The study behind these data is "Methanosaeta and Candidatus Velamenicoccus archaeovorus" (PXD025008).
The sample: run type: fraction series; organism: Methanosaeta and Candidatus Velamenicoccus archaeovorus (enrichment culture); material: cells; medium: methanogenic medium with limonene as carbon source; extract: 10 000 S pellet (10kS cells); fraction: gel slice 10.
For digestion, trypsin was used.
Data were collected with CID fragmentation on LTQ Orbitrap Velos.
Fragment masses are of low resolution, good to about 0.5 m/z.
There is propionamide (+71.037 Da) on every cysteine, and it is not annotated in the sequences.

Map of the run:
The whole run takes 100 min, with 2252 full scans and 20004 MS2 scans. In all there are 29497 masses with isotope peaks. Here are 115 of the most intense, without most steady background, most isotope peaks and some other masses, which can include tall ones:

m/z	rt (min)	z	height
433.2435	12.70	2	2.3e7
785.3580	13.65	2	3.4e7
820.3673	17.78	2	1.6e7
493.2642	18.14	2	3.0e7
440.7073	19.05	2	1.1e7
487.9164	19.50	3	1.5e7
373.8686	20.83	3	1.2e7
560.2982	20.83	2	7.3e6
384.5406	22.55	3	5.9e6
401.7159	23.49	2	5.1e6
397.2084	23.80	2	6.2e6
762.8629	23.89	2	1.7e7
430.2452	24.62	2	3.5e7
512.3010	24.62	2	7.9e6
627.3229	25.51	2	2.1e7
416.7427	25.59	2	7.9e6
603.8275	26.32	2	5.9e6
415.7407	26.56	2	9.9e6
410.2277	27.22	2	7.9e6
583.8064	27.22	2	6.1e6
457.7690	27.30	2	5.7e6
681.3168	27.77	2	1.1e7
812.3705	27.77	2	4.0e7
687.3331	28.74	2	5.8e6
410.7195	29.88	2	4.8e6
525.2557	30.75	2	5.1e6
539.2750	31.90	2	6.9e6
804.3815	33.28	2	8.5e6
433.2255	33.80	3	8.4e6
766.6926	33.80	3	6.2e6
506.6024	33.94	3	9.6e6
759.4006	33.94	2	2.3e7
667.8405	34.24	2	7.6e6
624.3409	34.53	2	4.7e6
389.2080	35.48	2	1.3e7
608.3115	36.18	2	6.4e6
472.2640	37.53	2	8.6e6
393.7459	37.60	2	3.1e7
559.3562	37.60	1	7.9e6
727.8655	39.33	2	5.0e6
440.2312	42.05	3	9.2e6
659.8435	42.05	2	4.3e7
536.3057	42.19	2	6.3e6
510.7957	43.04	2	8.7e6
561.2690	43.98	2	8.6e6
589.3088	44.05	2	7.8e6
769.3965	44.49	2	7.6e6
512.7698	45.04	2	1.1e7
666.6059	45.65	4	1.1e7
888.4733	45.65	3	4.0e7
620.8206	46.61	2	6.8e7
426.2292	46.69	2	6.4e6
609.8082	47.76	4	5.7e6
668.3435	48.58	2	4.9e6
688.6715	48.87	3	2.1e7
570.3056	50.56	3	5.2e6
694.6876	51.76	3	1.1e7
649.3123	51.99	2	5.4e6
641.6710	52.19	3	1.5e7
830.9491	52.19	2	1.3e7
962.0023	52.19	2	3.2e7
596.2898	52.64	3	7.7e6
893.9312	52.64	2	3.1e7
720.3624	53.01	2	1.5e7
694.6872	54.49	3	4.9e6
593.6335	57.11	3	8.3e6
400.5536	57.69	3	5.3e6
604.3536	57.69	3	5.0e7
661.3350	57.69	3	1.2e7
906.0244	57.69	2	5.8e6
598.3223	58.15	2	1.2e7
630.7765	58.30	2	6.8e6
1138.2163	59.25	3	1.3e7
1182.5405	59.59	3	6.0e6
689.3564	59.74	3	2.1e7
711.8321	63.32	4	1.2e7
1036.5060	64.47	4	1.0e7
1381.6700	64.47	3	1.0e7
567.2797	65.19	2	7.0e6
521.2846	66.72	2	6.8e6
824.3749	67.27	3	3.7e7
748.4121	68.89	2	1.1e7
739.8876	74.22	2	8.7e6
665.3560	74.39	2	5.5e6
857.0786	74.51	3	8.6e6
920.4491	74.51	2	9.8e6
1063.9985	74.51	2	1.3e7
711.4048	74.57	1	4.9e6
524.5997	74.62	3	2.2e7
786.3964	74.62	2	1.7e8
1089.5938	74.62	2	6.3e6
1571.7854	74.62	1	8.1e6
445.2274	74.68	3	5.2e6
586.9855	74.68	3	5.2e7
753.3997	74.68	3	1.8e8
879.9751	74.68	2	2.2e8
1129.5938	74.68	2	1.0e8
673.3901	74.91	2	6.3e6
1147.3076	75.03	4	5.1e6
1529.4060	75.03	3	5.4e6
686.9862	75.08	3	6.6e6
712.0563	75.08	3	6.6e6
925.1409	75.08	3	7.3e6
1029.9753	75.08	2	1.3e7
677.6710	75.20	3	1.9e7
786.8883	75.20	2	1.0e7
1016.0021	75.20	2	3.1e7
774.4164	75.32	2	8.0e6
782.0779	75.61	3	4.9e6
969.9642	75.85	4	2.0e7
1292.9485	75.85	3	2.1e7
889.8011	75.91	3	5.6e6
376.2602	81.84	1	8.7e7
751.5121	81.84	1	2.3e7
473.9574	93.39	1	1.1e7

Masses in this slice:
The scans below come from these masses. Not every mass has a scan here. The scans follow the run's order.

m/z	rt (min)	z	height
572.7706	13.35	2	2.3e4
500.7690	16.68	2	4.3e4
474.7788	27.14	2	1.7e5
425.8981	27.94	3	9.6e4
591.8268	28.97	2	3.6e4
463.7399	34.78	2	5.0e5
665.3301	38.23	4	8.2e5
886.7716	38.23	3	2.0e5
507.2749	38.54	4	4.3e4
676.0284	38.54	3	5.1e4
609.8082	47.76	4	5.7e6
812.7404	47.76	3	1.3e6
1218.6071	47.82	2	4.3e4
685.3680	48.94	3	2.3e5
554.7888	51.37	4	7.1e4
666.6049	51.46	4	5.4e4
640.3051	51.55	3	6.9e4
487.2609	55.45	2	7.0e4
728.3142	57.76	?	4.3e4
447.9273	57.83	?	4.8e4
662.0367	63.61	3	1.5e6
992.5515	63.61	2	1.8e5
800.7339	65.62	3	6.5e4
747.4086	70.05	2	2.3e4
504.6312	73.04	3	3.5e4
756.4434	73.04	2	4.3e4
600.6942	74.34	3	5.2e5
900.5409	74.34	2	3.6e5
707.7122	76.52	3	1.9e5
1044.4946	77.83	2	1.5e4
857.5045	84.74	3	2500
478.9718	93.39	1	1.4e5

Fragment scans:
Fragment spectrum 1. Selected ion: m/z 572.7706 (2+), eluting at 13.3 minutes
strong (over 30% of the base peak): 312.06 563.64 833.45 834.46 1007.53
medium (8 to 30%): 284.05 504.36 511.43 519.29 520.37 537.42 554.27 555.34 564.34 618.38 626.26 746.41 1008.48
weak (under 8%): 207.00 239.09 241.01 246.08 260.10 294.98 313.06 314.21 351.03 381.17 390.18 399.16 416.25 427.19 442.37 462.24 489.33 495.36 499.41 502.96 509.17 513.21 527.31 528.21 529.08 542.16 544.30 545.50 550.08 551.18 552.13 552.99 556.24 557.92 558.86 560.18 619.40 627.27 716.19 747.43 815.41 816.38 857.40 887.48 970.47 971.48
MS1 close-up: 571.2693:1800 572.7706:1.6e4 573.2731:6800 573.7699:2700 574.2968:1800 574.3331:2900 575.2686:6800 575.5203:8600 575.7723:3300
Rank 1: HCSQVGCLR
Estimated probability: 99%
Peaks accounted for:
mz,ion
284.05,a(2)
312.06,b(2)
381.17,b(3)-18
399.16,b(3)
462.24,y(3)
504.36,y(8)^2
509.17,b(4)-18
519.29,y(4)
527.31,b(4)
563.64,precursor-18^2
618.38,y(5)
619.40,y(5) 13C
626.26,b(5)
627.27,b(5) 13C
746.41,y(6)
747.43,y(6) 13C
815.41,y(7)-18
833.45,y(7)
834.46,y(7) 13C
857.40,b(7)
970.47,b(8)
971.48,b(8) 13C
1007.53,y(8)
1008.48,y(8) 13C

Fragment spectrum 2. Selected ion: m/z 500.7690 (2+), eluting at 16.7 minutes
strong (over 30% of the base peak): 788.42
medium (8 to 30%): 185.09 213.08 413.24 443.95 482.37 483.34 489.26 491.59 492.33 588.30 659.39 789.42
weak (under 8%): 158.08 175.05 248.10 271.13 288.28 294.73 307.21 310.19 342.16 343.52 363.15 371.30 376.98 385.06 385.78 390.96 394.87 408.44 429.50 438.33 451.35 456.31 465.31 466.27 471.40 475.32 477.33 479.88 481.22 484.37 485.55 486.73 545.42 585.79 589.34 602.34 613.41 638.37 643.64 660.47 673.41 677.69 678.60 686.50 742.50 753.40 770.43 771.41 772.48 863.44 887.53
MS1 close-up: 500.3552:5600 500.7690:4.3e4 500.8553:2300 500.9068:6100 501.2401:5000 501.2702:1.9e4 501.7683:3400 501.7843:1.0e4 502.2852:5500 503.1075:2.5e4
Rank 1: LVEAPQDTK
Estimated probability: 99%
Peaks accounted for:
mz,ion
185.09,a(2)
213.08,b(2)
248.10,y(2)
294.73,y(5)^2
342.16,b(3)
363.15,y(3)
394.87,y(7)^2
413.24,b(4)
482.37,a(5)
491.59,precursor-18^2
588.30,y(5)
589.34,y(5) 13C
638.37,b(6)
659.39,y(6)
660.47,y(6) 13C
753.40,b(7)
770.43,y(7)-18
788.42,y(7)
789.42,y(7) 13C
887.53,y(8)

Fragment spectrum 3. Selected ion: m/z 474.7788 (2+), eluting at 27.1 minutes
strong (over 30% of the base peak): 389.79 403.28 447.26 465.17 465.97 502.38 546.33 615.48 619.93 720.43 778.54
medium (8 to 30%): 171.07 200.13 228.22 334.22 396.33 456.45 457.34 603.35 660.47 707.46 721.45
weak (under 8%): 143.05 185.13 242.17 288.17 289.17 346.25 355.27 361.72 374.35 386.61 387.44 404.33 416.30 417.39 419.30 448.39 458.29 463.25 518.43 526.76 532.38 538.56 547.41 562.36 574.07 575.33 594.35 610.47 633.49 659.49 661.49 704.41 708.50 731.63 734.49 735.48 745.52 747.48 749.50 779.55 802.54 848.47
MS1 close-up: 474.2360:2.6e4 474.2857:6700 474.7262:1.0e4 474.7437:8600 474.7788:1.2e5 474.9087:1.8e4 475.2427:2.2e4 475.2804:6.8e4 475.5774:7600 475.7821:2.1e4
Rank 1: AVYLVGQAK
Estimated probability: 99%
Peaks accounted for:
mz,ion
171.07,b(2)
200.13,y(2)-18
334.22,b(3)
346.25,y(3)
389.79,y(7)^2
403.28,y(4)
404.33,y(4) 13C
419.30,a(4)
447.26,b(4)
448.39,b(4) 13C
465.97,precursor-18^2
502.38,y(5)
546.33,b(5)
547.41,b(5) 13C
603.35,b(6)
615.48,y(6)
778.54,y(7)
779.55,y(7) 13C
802.54,b(8)

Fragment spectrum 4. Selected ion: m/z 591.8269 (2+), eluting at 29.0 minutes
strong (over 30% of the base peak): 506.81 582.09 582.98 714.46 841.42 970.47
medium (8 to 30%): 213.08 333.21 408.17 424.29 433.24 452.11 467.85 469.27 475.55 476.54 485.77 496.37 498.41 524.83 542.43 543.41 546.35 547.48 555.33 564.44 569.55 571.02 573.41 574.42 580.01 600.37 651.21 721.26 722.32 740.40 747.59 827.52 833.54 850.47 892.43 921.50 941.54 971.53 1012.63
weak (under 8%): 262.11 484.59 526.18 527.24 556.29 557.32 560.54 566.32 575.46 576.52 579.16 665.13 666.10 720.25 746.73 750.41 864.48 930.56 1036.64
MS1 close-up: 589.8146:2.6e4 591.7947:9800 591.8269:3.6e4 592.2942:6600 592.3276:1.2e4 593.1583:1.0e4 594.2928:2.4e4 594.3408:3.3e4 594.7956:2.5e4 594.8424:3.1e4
Rank 1: AVANINGPIADK
Estimated probability: 99%
Peaks accounted for:
mz,ion
262.11,y(2)
333.21,y(3)
469.27,b(5)
506.81,y(10)^2
543.41,y(5)
555.33,a(6)
566.32,b(6)-17
582.98,precursor-18^2
600.37,y(6)
714.46,y(7)
720.25,b(8)-17
827.52,y(8)
833.54,b(9)-17
850.47,b(9)
921.50,b(10)
941.54,y(9)
1012.63,y(10)
1036.64,b(11)

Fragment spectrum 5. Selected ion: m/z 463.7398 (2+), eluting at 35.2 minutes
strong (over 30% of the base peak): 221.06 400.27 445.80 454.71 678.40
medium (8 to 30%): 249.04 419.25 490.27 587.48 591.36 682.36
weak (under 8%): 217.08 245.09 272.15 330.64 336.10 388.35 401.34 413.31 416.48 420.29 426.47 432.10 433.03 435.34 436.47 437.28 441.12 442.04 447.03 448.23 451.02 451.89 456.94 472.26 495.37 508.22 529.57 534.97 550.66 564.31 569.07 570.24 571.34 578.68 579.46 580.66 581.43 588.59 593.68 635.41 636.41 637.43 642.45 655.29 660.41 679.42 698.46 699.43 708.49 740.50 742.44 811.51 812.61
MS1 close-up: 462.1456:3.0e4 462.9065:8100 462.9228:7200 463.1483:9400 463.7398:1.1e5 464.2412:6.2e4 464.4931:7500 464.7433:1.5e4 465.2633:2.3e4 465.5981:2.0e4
Rank 1: TFSTAFPR
Estimated probability: 99%
Peaks accounted for:
mz,ion
221.06,a(2)
249.04,b(2)
272.15,y(2)
336.10,b(3)
419.25,y(3)
420.29,y(3) 13C
437.28,b(4)
454.71,precursor-18^2
472.26,y(4)-18
490.27,y(4)
508.22,b(5)
591.36,y(5)
655.29,b(6)
660.41,y(6)-18
678.40,y(6)
679.42,y(6) 13C

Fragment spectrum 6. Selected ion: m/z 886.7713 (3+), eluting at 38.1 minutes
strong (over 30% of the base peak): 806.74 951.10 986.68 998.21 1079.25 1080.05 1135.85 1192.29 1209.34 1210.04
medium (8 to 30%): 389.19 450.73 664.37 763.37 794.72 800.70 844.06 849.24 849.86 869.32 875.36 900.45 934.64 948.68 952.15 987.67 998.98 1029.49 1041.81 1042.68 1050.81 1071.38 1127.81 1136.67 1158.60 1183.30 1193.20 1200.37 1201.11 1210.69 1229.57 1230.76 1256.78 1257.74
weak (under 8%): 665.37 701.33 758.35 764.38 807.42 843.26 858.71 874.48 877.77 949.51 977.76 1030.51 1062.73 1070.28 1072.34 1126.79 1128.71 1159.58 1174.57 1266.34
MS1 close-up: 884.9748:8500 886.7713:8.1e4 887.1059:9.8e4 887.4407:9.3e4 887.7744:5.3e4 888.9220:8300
Rank 1: IQFLGQAGQKGETAAEEHVSTAEEK
Estimated probability: 99%
Peaks accounted for:
mz,ion
389.19,b(3)
450.73,y(8)^2
664.37,y(6)
665.37,y(6) 13C
701.33,y(13)^2
758.35,b(7)
763.37,y(7)
764.38,y(7) 13C
794.72,y(15)^2
806.74,y(23)^3 or b(16)-18^2
858.71,y(16)^2
900.45,y(8)
948.68,b(18)^2
951.10,y(18)^2
986.68,y(19)^2
998.21,b(19)^2
1029.49,y(9)
1030.51,y(9) 13C
1041.81,b(20)^2
1050.81,y(20)^2
1079.25,y(21)^2
1127.81,b(22)^2
1128.71,b(11)
1135.85,y(22)^2
1158.60,y(10)
1159.58,y(10) 13C
1183.30,b(23)-18^2
1192.29,b(23)^2
1209.34,y(23)^2
1229.57,y(11)
1230.76,y(11) 13C
1256.78,b(24)^2

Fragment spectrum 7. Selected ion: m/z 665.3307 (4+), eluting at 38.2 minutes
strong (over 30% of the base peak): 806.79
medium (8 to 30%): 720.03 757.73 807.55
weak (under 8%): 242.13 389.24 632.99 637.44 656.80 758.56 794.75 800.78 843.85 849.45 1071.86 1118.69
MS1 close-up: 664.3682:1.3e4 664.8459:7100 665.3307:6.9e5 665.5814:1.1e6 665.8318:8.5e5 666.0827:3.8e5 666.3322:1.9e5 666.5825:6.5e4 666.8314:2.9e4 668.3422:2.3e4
Rank 1: IQFLGQAGQKGETAAEEHVSTAEEK
Estimated probability: 90%
Peaks accounted for:
mz,ion
242.13,b(2)
389.24,b(3)
632.99,b(18)^3
720.03,y(21)^3
757.73,y(22)^3
806.79,y(23)^3 or b(16)-18^2

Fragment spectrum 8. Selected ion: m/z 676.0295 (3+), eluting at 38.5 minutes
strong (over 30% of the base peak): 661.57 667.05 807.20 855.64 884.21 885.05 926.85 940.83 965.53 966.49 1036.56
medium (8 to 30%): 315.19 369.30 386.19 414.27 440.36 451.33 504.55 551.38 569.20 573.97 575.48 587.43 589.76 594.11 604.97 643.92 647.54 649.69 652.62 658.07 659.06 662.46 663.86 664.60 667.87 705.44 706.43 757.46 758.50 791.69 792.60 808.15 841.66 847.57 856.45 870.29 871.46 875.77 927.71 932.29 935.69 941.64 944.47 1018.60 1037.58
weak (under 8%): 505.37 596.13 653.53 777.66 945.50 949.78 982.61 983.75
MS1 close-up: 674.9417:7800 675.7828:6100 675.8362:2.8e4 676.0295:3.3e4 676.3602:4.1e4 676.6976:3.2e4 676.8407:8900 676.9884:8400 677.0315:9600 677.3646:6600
Rank 1: RQEPPRDEISIPYQGIK
Estimated probability: 99%
Peaks accounted for:
mz,ion
386.19,a(3)
414.27,b(3)
440.36,b(7)^2
604.97,b(10)^2
661.57,b(11)^2
705.44,y(6)
706.43,y(6) 13C
791.69,b(13)^2
807.20,y(14)^2
855.64,b(14)^2
871.46,y(15)^2
884.21,b(15)^2
935.69,y(16)^2
940.83,b(16)^2
1018.60,y(9)

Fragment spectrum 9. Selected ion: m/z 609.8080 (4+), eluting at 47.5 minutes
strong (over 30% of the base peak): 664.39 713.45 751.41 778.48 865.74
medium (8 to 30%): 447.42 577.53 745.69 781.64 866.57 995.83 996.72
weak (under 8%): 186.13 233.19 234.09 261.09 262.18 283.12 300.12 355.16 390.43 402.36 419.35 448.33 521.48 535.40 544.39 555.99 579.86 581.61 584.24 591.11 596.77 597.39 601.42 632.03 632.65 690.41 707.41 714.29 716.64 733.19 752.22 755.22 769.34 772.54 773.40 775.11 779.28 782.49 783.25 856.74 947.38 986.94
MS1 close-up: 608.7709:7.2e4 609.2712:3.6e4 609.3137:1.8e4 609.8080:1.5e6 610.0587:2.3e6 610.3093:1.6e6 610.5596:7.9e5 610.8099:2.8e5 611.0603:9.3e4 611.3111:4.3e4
Rank 1: NANFPYPAPPKETDDYDKIIK
Estimated probability: 99%
Peaks accounted for:
mz,ion
186.13,b(2)
447.42,b(4)
448.33,b(4) 13C
521.48,y(13)^3
577.53,y(15)^3
632.03,y(16)^3
707.41,b(6)
713.45,y(18)^3
751.41,y(19)^3
775.11,y(20)^3
781.64,y(13)^2
865.74,y(15)^2
947.38,y(16)^2
995.83,y(17)^2

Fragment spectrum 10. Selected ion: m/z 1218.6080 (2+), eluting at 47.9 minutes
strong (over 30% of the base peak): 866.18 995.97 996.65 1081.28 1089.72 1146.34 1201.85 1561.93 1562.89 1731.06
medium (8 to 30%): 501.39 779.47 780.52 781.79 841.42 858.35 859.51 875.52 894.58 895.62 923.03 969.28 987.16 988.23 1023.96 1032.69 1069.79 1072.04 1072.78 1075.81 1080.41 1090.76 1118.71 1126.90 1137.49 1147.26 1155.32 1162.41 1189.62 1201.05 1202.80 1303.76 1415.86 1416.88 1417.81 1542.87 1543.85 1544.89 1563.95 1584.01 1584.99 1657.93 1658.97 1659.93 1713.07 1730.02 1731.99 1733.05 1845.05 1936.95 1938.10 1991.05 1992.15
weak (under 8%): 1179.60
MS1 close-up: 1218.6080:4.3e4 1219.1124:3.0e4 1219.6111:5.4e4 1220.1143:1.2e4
Rank 1: NANFPYPAPPKETDDYDKIIK
Estimated probability: 90%
Peaks accounted for:
mz,ion
501.39,y(4)
779.47,y(6)
780.52,y(6) 13C
781.79,y(13)^2
858.35,b(8)-17
859.51,b(8)-17 13C
875.52,b(8)
894.58,y(7)
995.97,y(17)^2
1032.69,b(18)^2
1179.60,b(11)-18
1542.87,b(14)
1543.85,y(13)-18
1544.89,y(13)-18 13C
1561.93,y(13)
1657.93,b(15)
1730.02,y(15)

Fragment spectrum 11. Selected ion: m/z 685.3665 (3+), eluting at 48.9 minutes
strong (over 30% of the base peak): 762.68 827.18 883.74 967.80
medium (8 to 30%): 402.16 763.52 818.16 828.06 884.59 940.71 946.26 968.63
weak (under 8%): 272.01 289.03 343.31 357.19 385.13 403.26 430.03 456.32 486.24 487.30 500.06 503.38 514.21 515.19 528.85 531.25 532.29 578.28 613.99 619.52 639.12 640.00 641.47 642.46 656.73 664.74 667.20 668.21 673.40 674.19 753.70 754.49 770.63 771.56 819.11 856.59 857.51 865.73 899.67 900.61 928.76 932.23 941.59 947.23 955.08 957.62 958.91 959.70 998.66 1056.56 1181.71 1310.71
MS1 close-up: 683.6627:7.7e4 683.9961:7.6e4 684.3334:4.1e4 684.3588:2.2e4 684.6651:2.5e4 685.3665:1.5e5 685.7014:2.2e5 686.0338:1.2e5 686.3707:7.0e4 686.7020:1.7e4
Rank 1: CNLEPTVEVVEEGKIPVK
Estimated probability: 99%
Peaks accounted for:
mz,ion
272.01,b(2)-17
289.03,b(2)
343.31,y(3)
385.13,b(3)-17
402.16,b(3)
403.26,b(3) 13C
456.32,y(4)
514.21,b(4)-17
515.19,b(4)-17 13C
531.25,b(4)
532.29,b(4) 13C
641.47,y(6)
642.46,y(6) 13C
762.68,y(14)^2
818.16,y(15)-18^2
827.18,y(15)^2
856.59,b(15)^2
883.74,y(16)^2
940.71,y(17)^2
946.26,b(17)-17^2

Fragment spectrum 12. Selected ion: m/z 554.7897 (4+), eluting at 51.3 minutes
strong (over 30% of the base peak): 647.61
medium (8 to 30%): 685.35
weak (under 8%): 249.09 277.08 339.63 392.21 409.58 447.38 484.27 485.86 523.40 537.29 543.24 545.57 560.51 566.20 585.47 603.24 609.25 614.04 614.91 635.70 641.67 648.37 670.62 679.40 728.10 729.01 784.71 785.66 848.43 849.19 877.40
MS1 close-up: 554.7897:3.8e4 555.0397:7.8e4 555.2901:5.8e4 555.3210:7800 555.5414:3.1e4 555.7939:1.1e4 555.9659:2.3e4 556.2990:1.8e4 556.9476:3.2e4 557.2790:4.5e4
Rank 1: YLDEQIDLGAYKEGPHVLR
Estimated probability: 99%
Peaks accounted for:
mz,ion
249.09,a(2)
277.08,b(2)
447.38,y(12)^3
485.86,y(13)^3
523.40,y(14)^3
566.20,y(15)^3
609.25,y(16)^3
614.04,y(11)^2
647.61,y(17)^3
670.62,y(12)^2
685.35,y(18)^3
728.10,y(13)^2
784.71,y(14)^2

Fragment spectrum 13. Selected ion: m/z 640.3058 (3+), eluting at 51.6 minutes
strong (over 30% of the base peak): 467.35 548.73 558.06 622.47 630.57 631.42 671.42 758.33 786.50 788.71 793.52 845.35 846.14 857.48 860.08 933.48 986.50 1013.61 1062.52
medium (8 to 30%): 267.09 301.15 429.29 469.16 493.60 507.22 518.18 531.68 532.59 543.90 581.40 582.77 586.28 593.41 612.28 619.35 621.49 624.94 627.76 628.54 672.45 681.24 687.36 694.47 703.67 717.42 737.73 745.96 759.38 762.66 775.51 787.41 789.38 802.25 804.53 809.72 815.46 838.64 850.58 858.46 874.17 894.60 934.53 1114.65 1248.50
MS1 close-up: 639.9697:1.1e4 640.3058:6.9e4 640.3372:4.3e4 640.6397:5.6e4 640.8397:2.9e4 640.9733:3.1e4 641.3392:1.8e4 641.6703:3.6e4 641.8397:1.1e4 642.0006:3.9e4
Rank 1: SLDEGQQVEFDIEQGPK
Estimated probability: 99%
Peaks accounted for:
mz,ion
301.15,y(3)
429.29,y(4)
467.35,y(8)^2
531.68,y(9)^2
581.40,y(10)^2
612.28,b(6)-18
624.94,b(11)^2
671.42,y(6)
672.45,y(6) 13C
681.24,b(12)^2
745.96,b(13)^2
758.33,b(7)
759.38,b(7) 13C
786.50,y(7)
787.41,y(7) 13C
838.64,b(15)^2
857.48,b(8)
858.46,b(8) 13C
860.08,y(15)^2
933.48,y(8)
934.53,y(8) 13C
986.50,b(9)
1062.52,y(9)
1248.50,b(11)

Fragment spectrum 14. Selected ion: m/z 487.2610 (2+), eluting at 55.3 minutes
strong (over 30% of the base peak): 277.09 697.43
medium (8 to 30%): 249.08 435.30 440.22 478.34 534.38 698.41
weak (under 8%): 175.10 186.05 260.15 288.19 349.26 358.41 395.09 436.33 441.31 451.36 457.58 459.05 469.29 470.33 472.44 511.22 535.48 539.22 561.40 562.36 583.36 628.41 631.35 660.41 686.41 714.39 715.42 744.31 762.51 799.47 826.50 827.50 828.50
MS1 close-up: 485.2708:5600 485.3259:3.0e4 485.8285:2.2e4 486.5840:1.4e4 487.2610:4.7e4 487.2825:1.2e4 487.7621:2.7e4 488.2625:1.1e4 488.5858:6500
Rank 1: FEYVFLR
Estimated probability: 99%
Peaks accounted for:
mz,ion
249.08,a(2)
277.09,b(2)
288.19,y(2)
435.30,y(3)
436.33,y(3) 13C
440.22,b(3)
441.31,b(3) 13C
478.34,precursor-18^2
511.22,a(4)
534.38,y(4)
535.48,y(4) 13C
539.22,b(4)
697.43,y(5)
698.41,y(5) 13C
799.47,b(6)
826.50,y(6)

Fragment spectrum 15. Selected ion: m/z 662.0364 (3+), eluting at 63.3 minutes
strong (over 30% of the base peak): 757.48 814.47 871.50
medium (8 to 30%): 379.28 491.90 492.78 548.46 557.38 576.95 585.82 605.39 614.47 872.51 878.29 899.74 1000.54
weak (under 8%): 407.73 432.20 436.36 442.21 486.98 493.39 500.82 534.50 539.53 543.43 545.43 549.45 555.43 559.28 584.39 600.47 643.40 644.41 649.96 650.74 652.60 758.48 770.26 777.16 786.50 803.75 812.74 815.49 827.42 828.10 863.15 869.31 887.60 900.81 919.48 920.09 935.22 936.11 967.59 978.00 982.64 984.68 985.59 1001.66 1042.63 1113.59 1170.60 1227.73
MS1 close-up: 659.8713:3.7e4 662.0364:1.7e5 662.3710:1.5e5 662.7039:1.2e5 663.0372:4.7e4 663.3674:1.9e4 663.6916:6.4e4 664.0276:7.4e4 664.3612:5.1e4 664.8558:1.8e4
Rank 1: AIDMARVNLLIADDVGLGK
Estimated probability: 85%
Lower-ranked matches: none of these 15%
Peaks accounted for:
mz,ion
379.28,b(7)^2
491.90,y(10)-18^2
492.78,b(9)^2
500.82,y(10)^2
548.46,y(11)-18^2
557.38,y(11)^2
614.47,y(12)^2
757.48,b(7)
758.48,b(7) 13C
871.50,b(8)
872.51,b(8) 13C
887.60,y(9)
984.68,b(9)
1000.54,y(10)
1001.66,y(10) 13C
1113.59,y(11)
1227.73,y(12)

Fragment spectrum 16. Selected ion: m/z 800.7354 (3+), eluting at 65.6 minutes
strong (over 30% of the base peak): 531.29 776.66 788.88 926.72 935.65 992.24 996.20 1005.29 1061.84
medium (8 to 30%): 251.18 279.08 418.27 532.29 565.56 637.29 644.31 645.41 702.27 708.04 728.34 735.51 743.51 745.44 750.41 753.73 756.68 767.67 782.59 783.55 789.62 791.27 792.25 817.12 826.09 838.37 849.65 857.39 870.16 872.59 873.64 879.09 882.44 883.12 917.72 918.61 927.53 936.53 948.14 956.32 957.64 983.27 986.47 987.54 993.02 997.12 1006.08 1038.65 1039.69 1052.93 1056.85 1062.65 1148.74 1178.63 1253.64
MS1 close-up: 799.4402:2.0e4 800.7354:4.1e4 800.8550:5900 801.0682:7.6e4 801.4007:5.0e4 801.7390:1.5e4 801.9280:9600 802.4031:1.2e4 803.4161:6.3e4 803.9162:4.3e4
Rank 1: DYINMIVHPAVTDEGTLIENR
Estimated probability: 99%
Peaks accounted for:
mz,ion
251.18,a(2)
279.08,b(2)
418.27,y(3)
531.29,y(4)
532.29,y(4) 13C
637.29,b(5)
644.31,y(5)
645.41,y(5) 13C
708.04,y(13)^2
735.51,b(13)^2
745.44,y(6)
750.41,b(6)
776.66,y(14)^2
826.09,y(15)^2
879.09,b(16)^2
882.44,y(16)^2
926.72,b(17)-18^2
935.65,b(17)^2
948.14,y(17)^2
986.47,b(8)
987.54,b(8) 13C
992.24,b(18)^2
996.20,y(18)-18^2
1005.29,y(18)^2
1056.85,b(19)^2
1061.84,y(19)^2
1253.64,b(11)

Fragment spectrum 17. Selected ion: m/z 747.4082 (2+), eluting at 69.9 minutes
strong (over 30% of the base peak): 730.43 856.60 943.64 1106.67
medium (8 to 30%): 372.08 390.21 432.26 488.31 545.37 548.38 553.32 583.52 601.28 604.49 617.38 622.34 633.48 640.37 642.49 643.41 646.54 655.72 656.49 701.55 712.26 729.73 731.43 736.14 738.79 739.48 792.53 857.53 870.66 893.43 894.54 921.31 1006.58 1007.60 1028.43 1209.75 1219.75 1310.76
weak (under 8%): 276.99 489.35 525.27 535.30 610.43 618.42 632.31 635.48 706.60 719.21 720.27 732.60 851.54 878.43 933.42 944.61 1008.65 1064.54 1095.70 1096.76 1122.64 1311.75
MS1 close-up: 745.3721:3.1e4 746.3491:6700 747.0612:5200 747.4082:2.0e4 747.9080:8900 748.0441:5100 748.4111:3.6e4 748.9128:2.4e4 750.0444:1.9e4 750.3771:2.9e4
Rank 1: AITSDLYLEDILK
Estimated probability: 99%
Peaks accounted for:
mz,ion
488.31,y(4) or b(5)
601.28,b(6)
617.38,y(5)
730.43,y(6)
731.43,y(6) 13C
893.43,y(7)
1006.58,y(8)

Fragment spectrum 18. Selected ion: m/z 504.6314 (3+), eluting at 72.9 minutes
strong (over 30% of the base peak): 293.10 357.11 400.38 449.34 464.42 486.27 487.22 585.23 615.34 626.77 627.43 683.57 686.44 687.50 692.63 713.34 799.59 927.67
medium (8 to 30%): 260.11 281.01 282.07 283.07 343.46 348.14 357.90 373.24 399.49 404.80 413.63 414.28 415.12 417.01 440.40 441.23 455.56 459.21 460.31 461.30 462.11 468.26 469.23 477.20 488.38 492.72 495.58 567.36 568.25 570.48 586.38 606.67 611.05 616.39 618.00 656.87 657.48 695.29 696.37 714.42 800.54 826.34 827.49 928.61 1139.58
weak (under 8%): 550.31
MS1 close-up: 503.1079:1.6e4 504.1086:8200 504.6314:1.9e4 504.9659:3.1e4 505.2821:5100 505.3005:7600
Rank 1: GAATNAVQIAELLIK
Estimated probability: 99%
Peaks accounted for:
mz,ion
260.11,y(2)
283.07,b(4)-18
293.10,b(7)^2
357.11,b(8)^2
373.24,y(3)
400.38,y(7)^2
413.63,b(9)^2
440.40,b(10)-18^2
449.34,b(10)^2
464.42,y(8)^2
468.26,b(6)-18 or y(4)-18
469.23,b(6)-17 or y(4)-17
486.27,y(4) or b(6)
570.48,b(12)^2
585.23,b(7)
586.38,b(7) 13C
606.67,y(11)^2
615.34,y(5)
616.39,y(5) 13C
618.00,b(13)-18^2
626.77,b(13)^2
656.87,y(12)^2
683.57,b(14)^2
686.44,y(6)
687.50,y(6) 13C
692.63,y(13)^2
695.29,b(8)-18
713.34,b(8)
714.42,b(8) 13C
799.59,y(7)
800.54,y(7) 13C
826.34,b(9)
927.67,y(8)
928.61,y(8) 13C
1139.58,b(12)

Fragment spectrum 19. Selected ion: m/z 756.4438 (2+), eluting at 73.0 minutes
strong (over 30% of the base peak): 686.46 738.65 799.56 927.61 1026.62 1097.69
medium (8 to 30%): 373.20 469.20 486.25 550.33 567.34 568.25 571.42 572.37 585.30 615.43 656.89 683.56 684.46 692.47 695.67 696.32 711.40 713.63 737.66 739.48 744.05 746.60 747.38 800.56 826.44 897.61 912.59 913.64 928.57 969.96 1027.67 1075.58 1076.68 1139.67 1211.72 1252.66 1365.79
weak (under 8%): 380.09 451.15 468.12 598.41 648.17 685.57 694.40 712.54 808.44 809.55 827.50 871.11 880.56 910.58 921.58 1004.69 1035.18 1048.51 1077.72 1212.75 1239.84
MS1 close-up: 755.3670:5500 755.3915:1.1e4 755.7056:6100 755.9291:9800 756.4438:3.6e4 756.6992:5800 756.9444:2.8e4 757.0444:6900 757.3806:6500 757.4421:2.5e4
Same neutral mass as scan 18, at another charge and at about the same time. Recurring here: scan 18's b(12), y(3), y(5), y(6), y(7), y(8), y(12)^2 and y(13)^2.
Rank 1: GAATNAVQIAELLIK
Estimated probability: 99%
Peaks accounted for:
mz,ion
373.20,y(3)
468.12,b(6)-18
469.20,b(6)-17
486.25,b(6)
567.34,b(7)-18
568.25,b(7)-17
585.30,b(7)
598.41,y(5)-17
615.43,y(5)
656.89,y(12)^2
686.46,y(6)
692.47,y(13)^2
696.32,b(8)-17
747.38,precursor-18^2
799.56,y(7)
800.56,y(7) 13C
808.44,b(9)-18
826.44,b(9)
827.50,b(9) 13C
880.56,b(10)-17
897.61,b(10)
910.58,y(8)-17
927.61,y(8)
928.57,y(8) 13C
1026.62,y(9)
1027.67,y(9) 13C
1097.69,y(10)
1139.67,b(12)
1211.72,y(11)
1212.75,y(11) 13C
1252.66,b(13)
1365.79,b(14)

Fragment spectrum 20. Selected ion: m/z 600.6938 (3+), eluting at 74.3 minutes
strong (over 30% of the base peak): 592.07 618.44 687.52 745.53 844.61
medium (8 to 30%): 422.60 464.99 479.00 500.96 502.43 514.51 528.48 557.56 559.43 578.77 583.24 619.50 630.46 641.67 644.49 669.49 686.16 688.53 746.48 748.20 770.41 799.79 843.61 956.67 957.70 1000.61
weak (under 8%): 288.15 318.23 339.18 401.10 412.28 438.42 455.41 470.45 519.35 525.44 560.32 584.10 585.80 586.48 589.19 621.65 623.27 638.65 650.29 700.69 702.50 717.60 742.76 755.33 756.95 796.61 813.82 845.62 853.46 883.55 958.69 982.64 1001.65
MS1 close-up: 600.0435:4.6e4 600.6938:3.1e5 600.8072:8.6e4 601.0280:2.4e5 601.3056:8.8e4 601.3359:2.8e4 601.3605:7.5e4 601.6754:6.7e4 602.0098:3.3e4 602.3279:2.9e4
Rank 1: IAAGVITGIGFLGAGTIIR
Estimated probability: 99%
Peaks accounted for:
mz,ion
288.15,y(2)
412.28,b(5)
500.96,b(11)^2
502.43,y(4)
525.44,b(6)
557.56,b(12)^2
559.43,y(5) or y(11)^2
621.65,b(14)^2
630.46,y(6)
638.65,y(13)^2
669.49,y(7)-18
686.16,y(14)-18^2
687.52,y(7)
688.53,y(7) 13C
700.69,b(16)^2
748.20,b(17)-18^2
796.61,b(9)
853.46,b(10)
982.64,b(11)-18
1000.61,b(11)
1001.65,b(11) 13C

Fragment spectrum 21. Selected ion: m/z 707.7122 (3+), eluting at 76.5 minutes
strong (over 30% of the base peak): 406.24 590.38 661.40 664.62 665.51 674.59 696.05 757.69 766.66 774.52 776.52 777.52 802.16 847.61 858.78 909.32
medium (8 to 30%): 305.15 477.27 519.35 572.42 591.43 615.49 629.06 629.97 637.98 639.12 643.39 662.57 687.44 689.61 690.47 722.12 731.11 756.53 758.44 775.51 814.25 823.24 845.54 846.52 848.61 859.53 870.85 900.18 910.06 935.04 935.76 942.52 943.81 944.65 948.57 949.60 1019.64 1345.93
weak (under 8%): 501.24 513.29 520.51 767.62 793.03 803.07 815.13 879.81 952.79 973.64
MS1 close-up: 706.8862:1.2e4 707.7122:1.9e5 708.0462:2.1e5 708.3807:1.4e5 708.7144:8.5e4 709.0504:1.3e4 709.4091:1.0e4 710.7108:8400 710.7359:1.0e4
Rank 1: FSELLALAQEATAWALTSAK
Estimated probability: 99%
Peaks accounted for:
mz,ion
305.15,y(3)
406.24,y(4)
477.27,b(4)
519.35,y(5)
520.51,y(5) 13C
572.42,y(6)-18 or b(5)-18
590.38,y(6) or b(5)
629.06,b(12)-18^2
637.98,b(12)^2
643.39,b(6)-18
661.40,b(6)
662.57,b(6) 13C
664.62,b(13)-18^2
674.59,y(13)^2
722.12,y(14)-18^2
731.11,y(14)^2
756.53,b(7)-18
757.69,b(14)-18^2 or y(15)-18^2
758.44,y(7)-18
766.66,y(15)^2 or b(14)^2
774.52,b(7)
775.51,b(7) 13C
776.52,y(7)
777.52,y(7) 13C
793.03,b(15)-18^2
802.16,b(15)^2
823.24,y(16)^2
845.54,b(8)
846.52,b(8) 13C
847.61,y(8)
848.61,y(8) 13C
858.78,b(16)^2
879.81,y(17)^2
900.18,b(17)-18^2
909.32,b(17)^2
935.04,y(18)-18^2
948.57,y(9)
949.60,y(9) 13C
952.79,b(18)^2
973.64,b(9)
1019.64,y(10)

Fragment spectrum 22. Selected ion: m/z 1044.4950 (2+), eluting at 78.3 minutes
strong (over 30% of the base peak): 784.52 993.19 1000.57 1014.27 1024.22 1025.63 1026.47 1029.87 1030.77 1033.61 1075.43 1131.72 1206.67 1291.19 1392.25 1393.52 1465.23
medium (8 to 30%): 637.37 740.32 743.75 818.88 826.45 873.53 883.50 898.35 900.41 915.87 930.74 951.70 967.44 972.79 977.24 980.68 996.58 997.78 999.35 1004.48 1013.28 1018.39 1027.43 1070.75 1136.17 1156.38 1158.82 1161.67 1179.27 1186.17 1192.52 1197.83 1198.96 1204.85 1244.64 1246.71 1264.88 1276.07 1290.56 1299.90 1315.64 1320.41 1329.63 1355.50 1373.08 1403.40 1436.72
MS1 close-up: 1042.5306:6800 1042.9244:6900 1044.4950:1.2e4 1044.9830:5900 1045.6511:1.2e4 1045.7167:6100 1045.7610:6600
Rank 1: no reliable match

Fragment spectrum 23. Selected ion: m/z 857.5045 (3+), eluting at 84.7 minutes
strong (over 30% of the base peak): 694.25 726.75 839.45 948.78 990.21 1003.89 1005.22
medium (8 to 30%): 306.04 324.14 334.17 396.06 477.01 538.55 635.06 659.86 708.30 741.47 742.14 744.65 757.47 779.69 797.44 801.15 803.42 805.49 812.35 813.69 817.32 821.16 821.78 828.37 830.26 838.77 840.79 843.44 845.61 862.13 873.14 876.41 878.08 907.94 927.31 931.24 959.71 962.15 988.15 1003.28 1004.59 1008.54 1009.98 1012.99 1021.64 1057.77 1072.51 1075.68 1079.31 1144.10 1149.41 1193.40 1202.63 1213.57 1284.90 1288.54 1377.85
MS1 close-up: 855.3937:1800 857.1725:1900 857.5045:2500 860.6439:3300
Rank 1: no peptide assigned

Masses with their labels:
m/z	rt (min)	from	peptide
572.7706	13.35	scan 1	HCSQVGCLR
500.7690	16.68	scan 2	LVEAPQDTK
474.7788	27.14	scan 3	AVYLVGQAK
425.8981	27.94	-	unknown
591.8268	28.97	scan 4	AVANINGPIADK
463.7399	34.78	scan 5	TFSTAFPR
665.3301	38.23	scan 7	IQFLGQAGQKGETAAEEHVSTAEEK
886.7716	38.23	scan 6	IQFLGQAGQKGETAAEEHVSTAEEK
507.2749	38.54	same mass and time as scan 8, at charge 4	RQEPPRDEISIPYQGIK
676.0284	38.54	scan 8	RQEPPRDEISIPYQGIK
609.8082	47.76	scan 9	NANFPYPAPPKETDDYDKIIK
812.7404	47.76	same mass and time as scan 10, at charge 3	NANFPYPAPPKETDDYDKIIK
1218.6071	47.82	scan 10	NANFPYPAPPKETDDYDKIIK
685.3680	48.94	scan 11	CNLEPTVEVVEEGKIPVK
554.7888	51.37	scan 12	YLDEQIDLGAYKEGPHVLR
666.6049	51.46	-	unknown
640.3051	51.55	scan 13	SLDEGQQVEFDIEQGPK
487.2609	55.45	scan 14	FEYVFLR
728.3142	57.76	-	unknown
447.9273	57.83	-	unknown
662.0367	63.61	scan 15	AIDMARVNLLIADDVGLGK
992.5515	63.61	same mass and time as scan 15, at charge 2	AIDMARVNLLIADDVGLGK
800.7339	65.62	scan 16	DYINMIVHPAVTDEGTLIENR
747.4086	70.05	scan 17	AITSDLYLEDILK
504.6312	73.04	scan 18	GAATNAVQIAELLIK
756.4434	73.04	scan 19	GAATNAVQIAELLIK
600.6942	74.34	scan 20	IAAGVITGIGFLGAGTIIR
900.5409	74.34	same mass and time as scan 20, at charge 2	IAAGVITGIGFLGAGTIIR
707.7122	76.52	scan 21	FSELLALAQEATAWALTSAK
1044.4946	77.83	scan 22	unknown
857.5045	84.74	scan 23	unknown
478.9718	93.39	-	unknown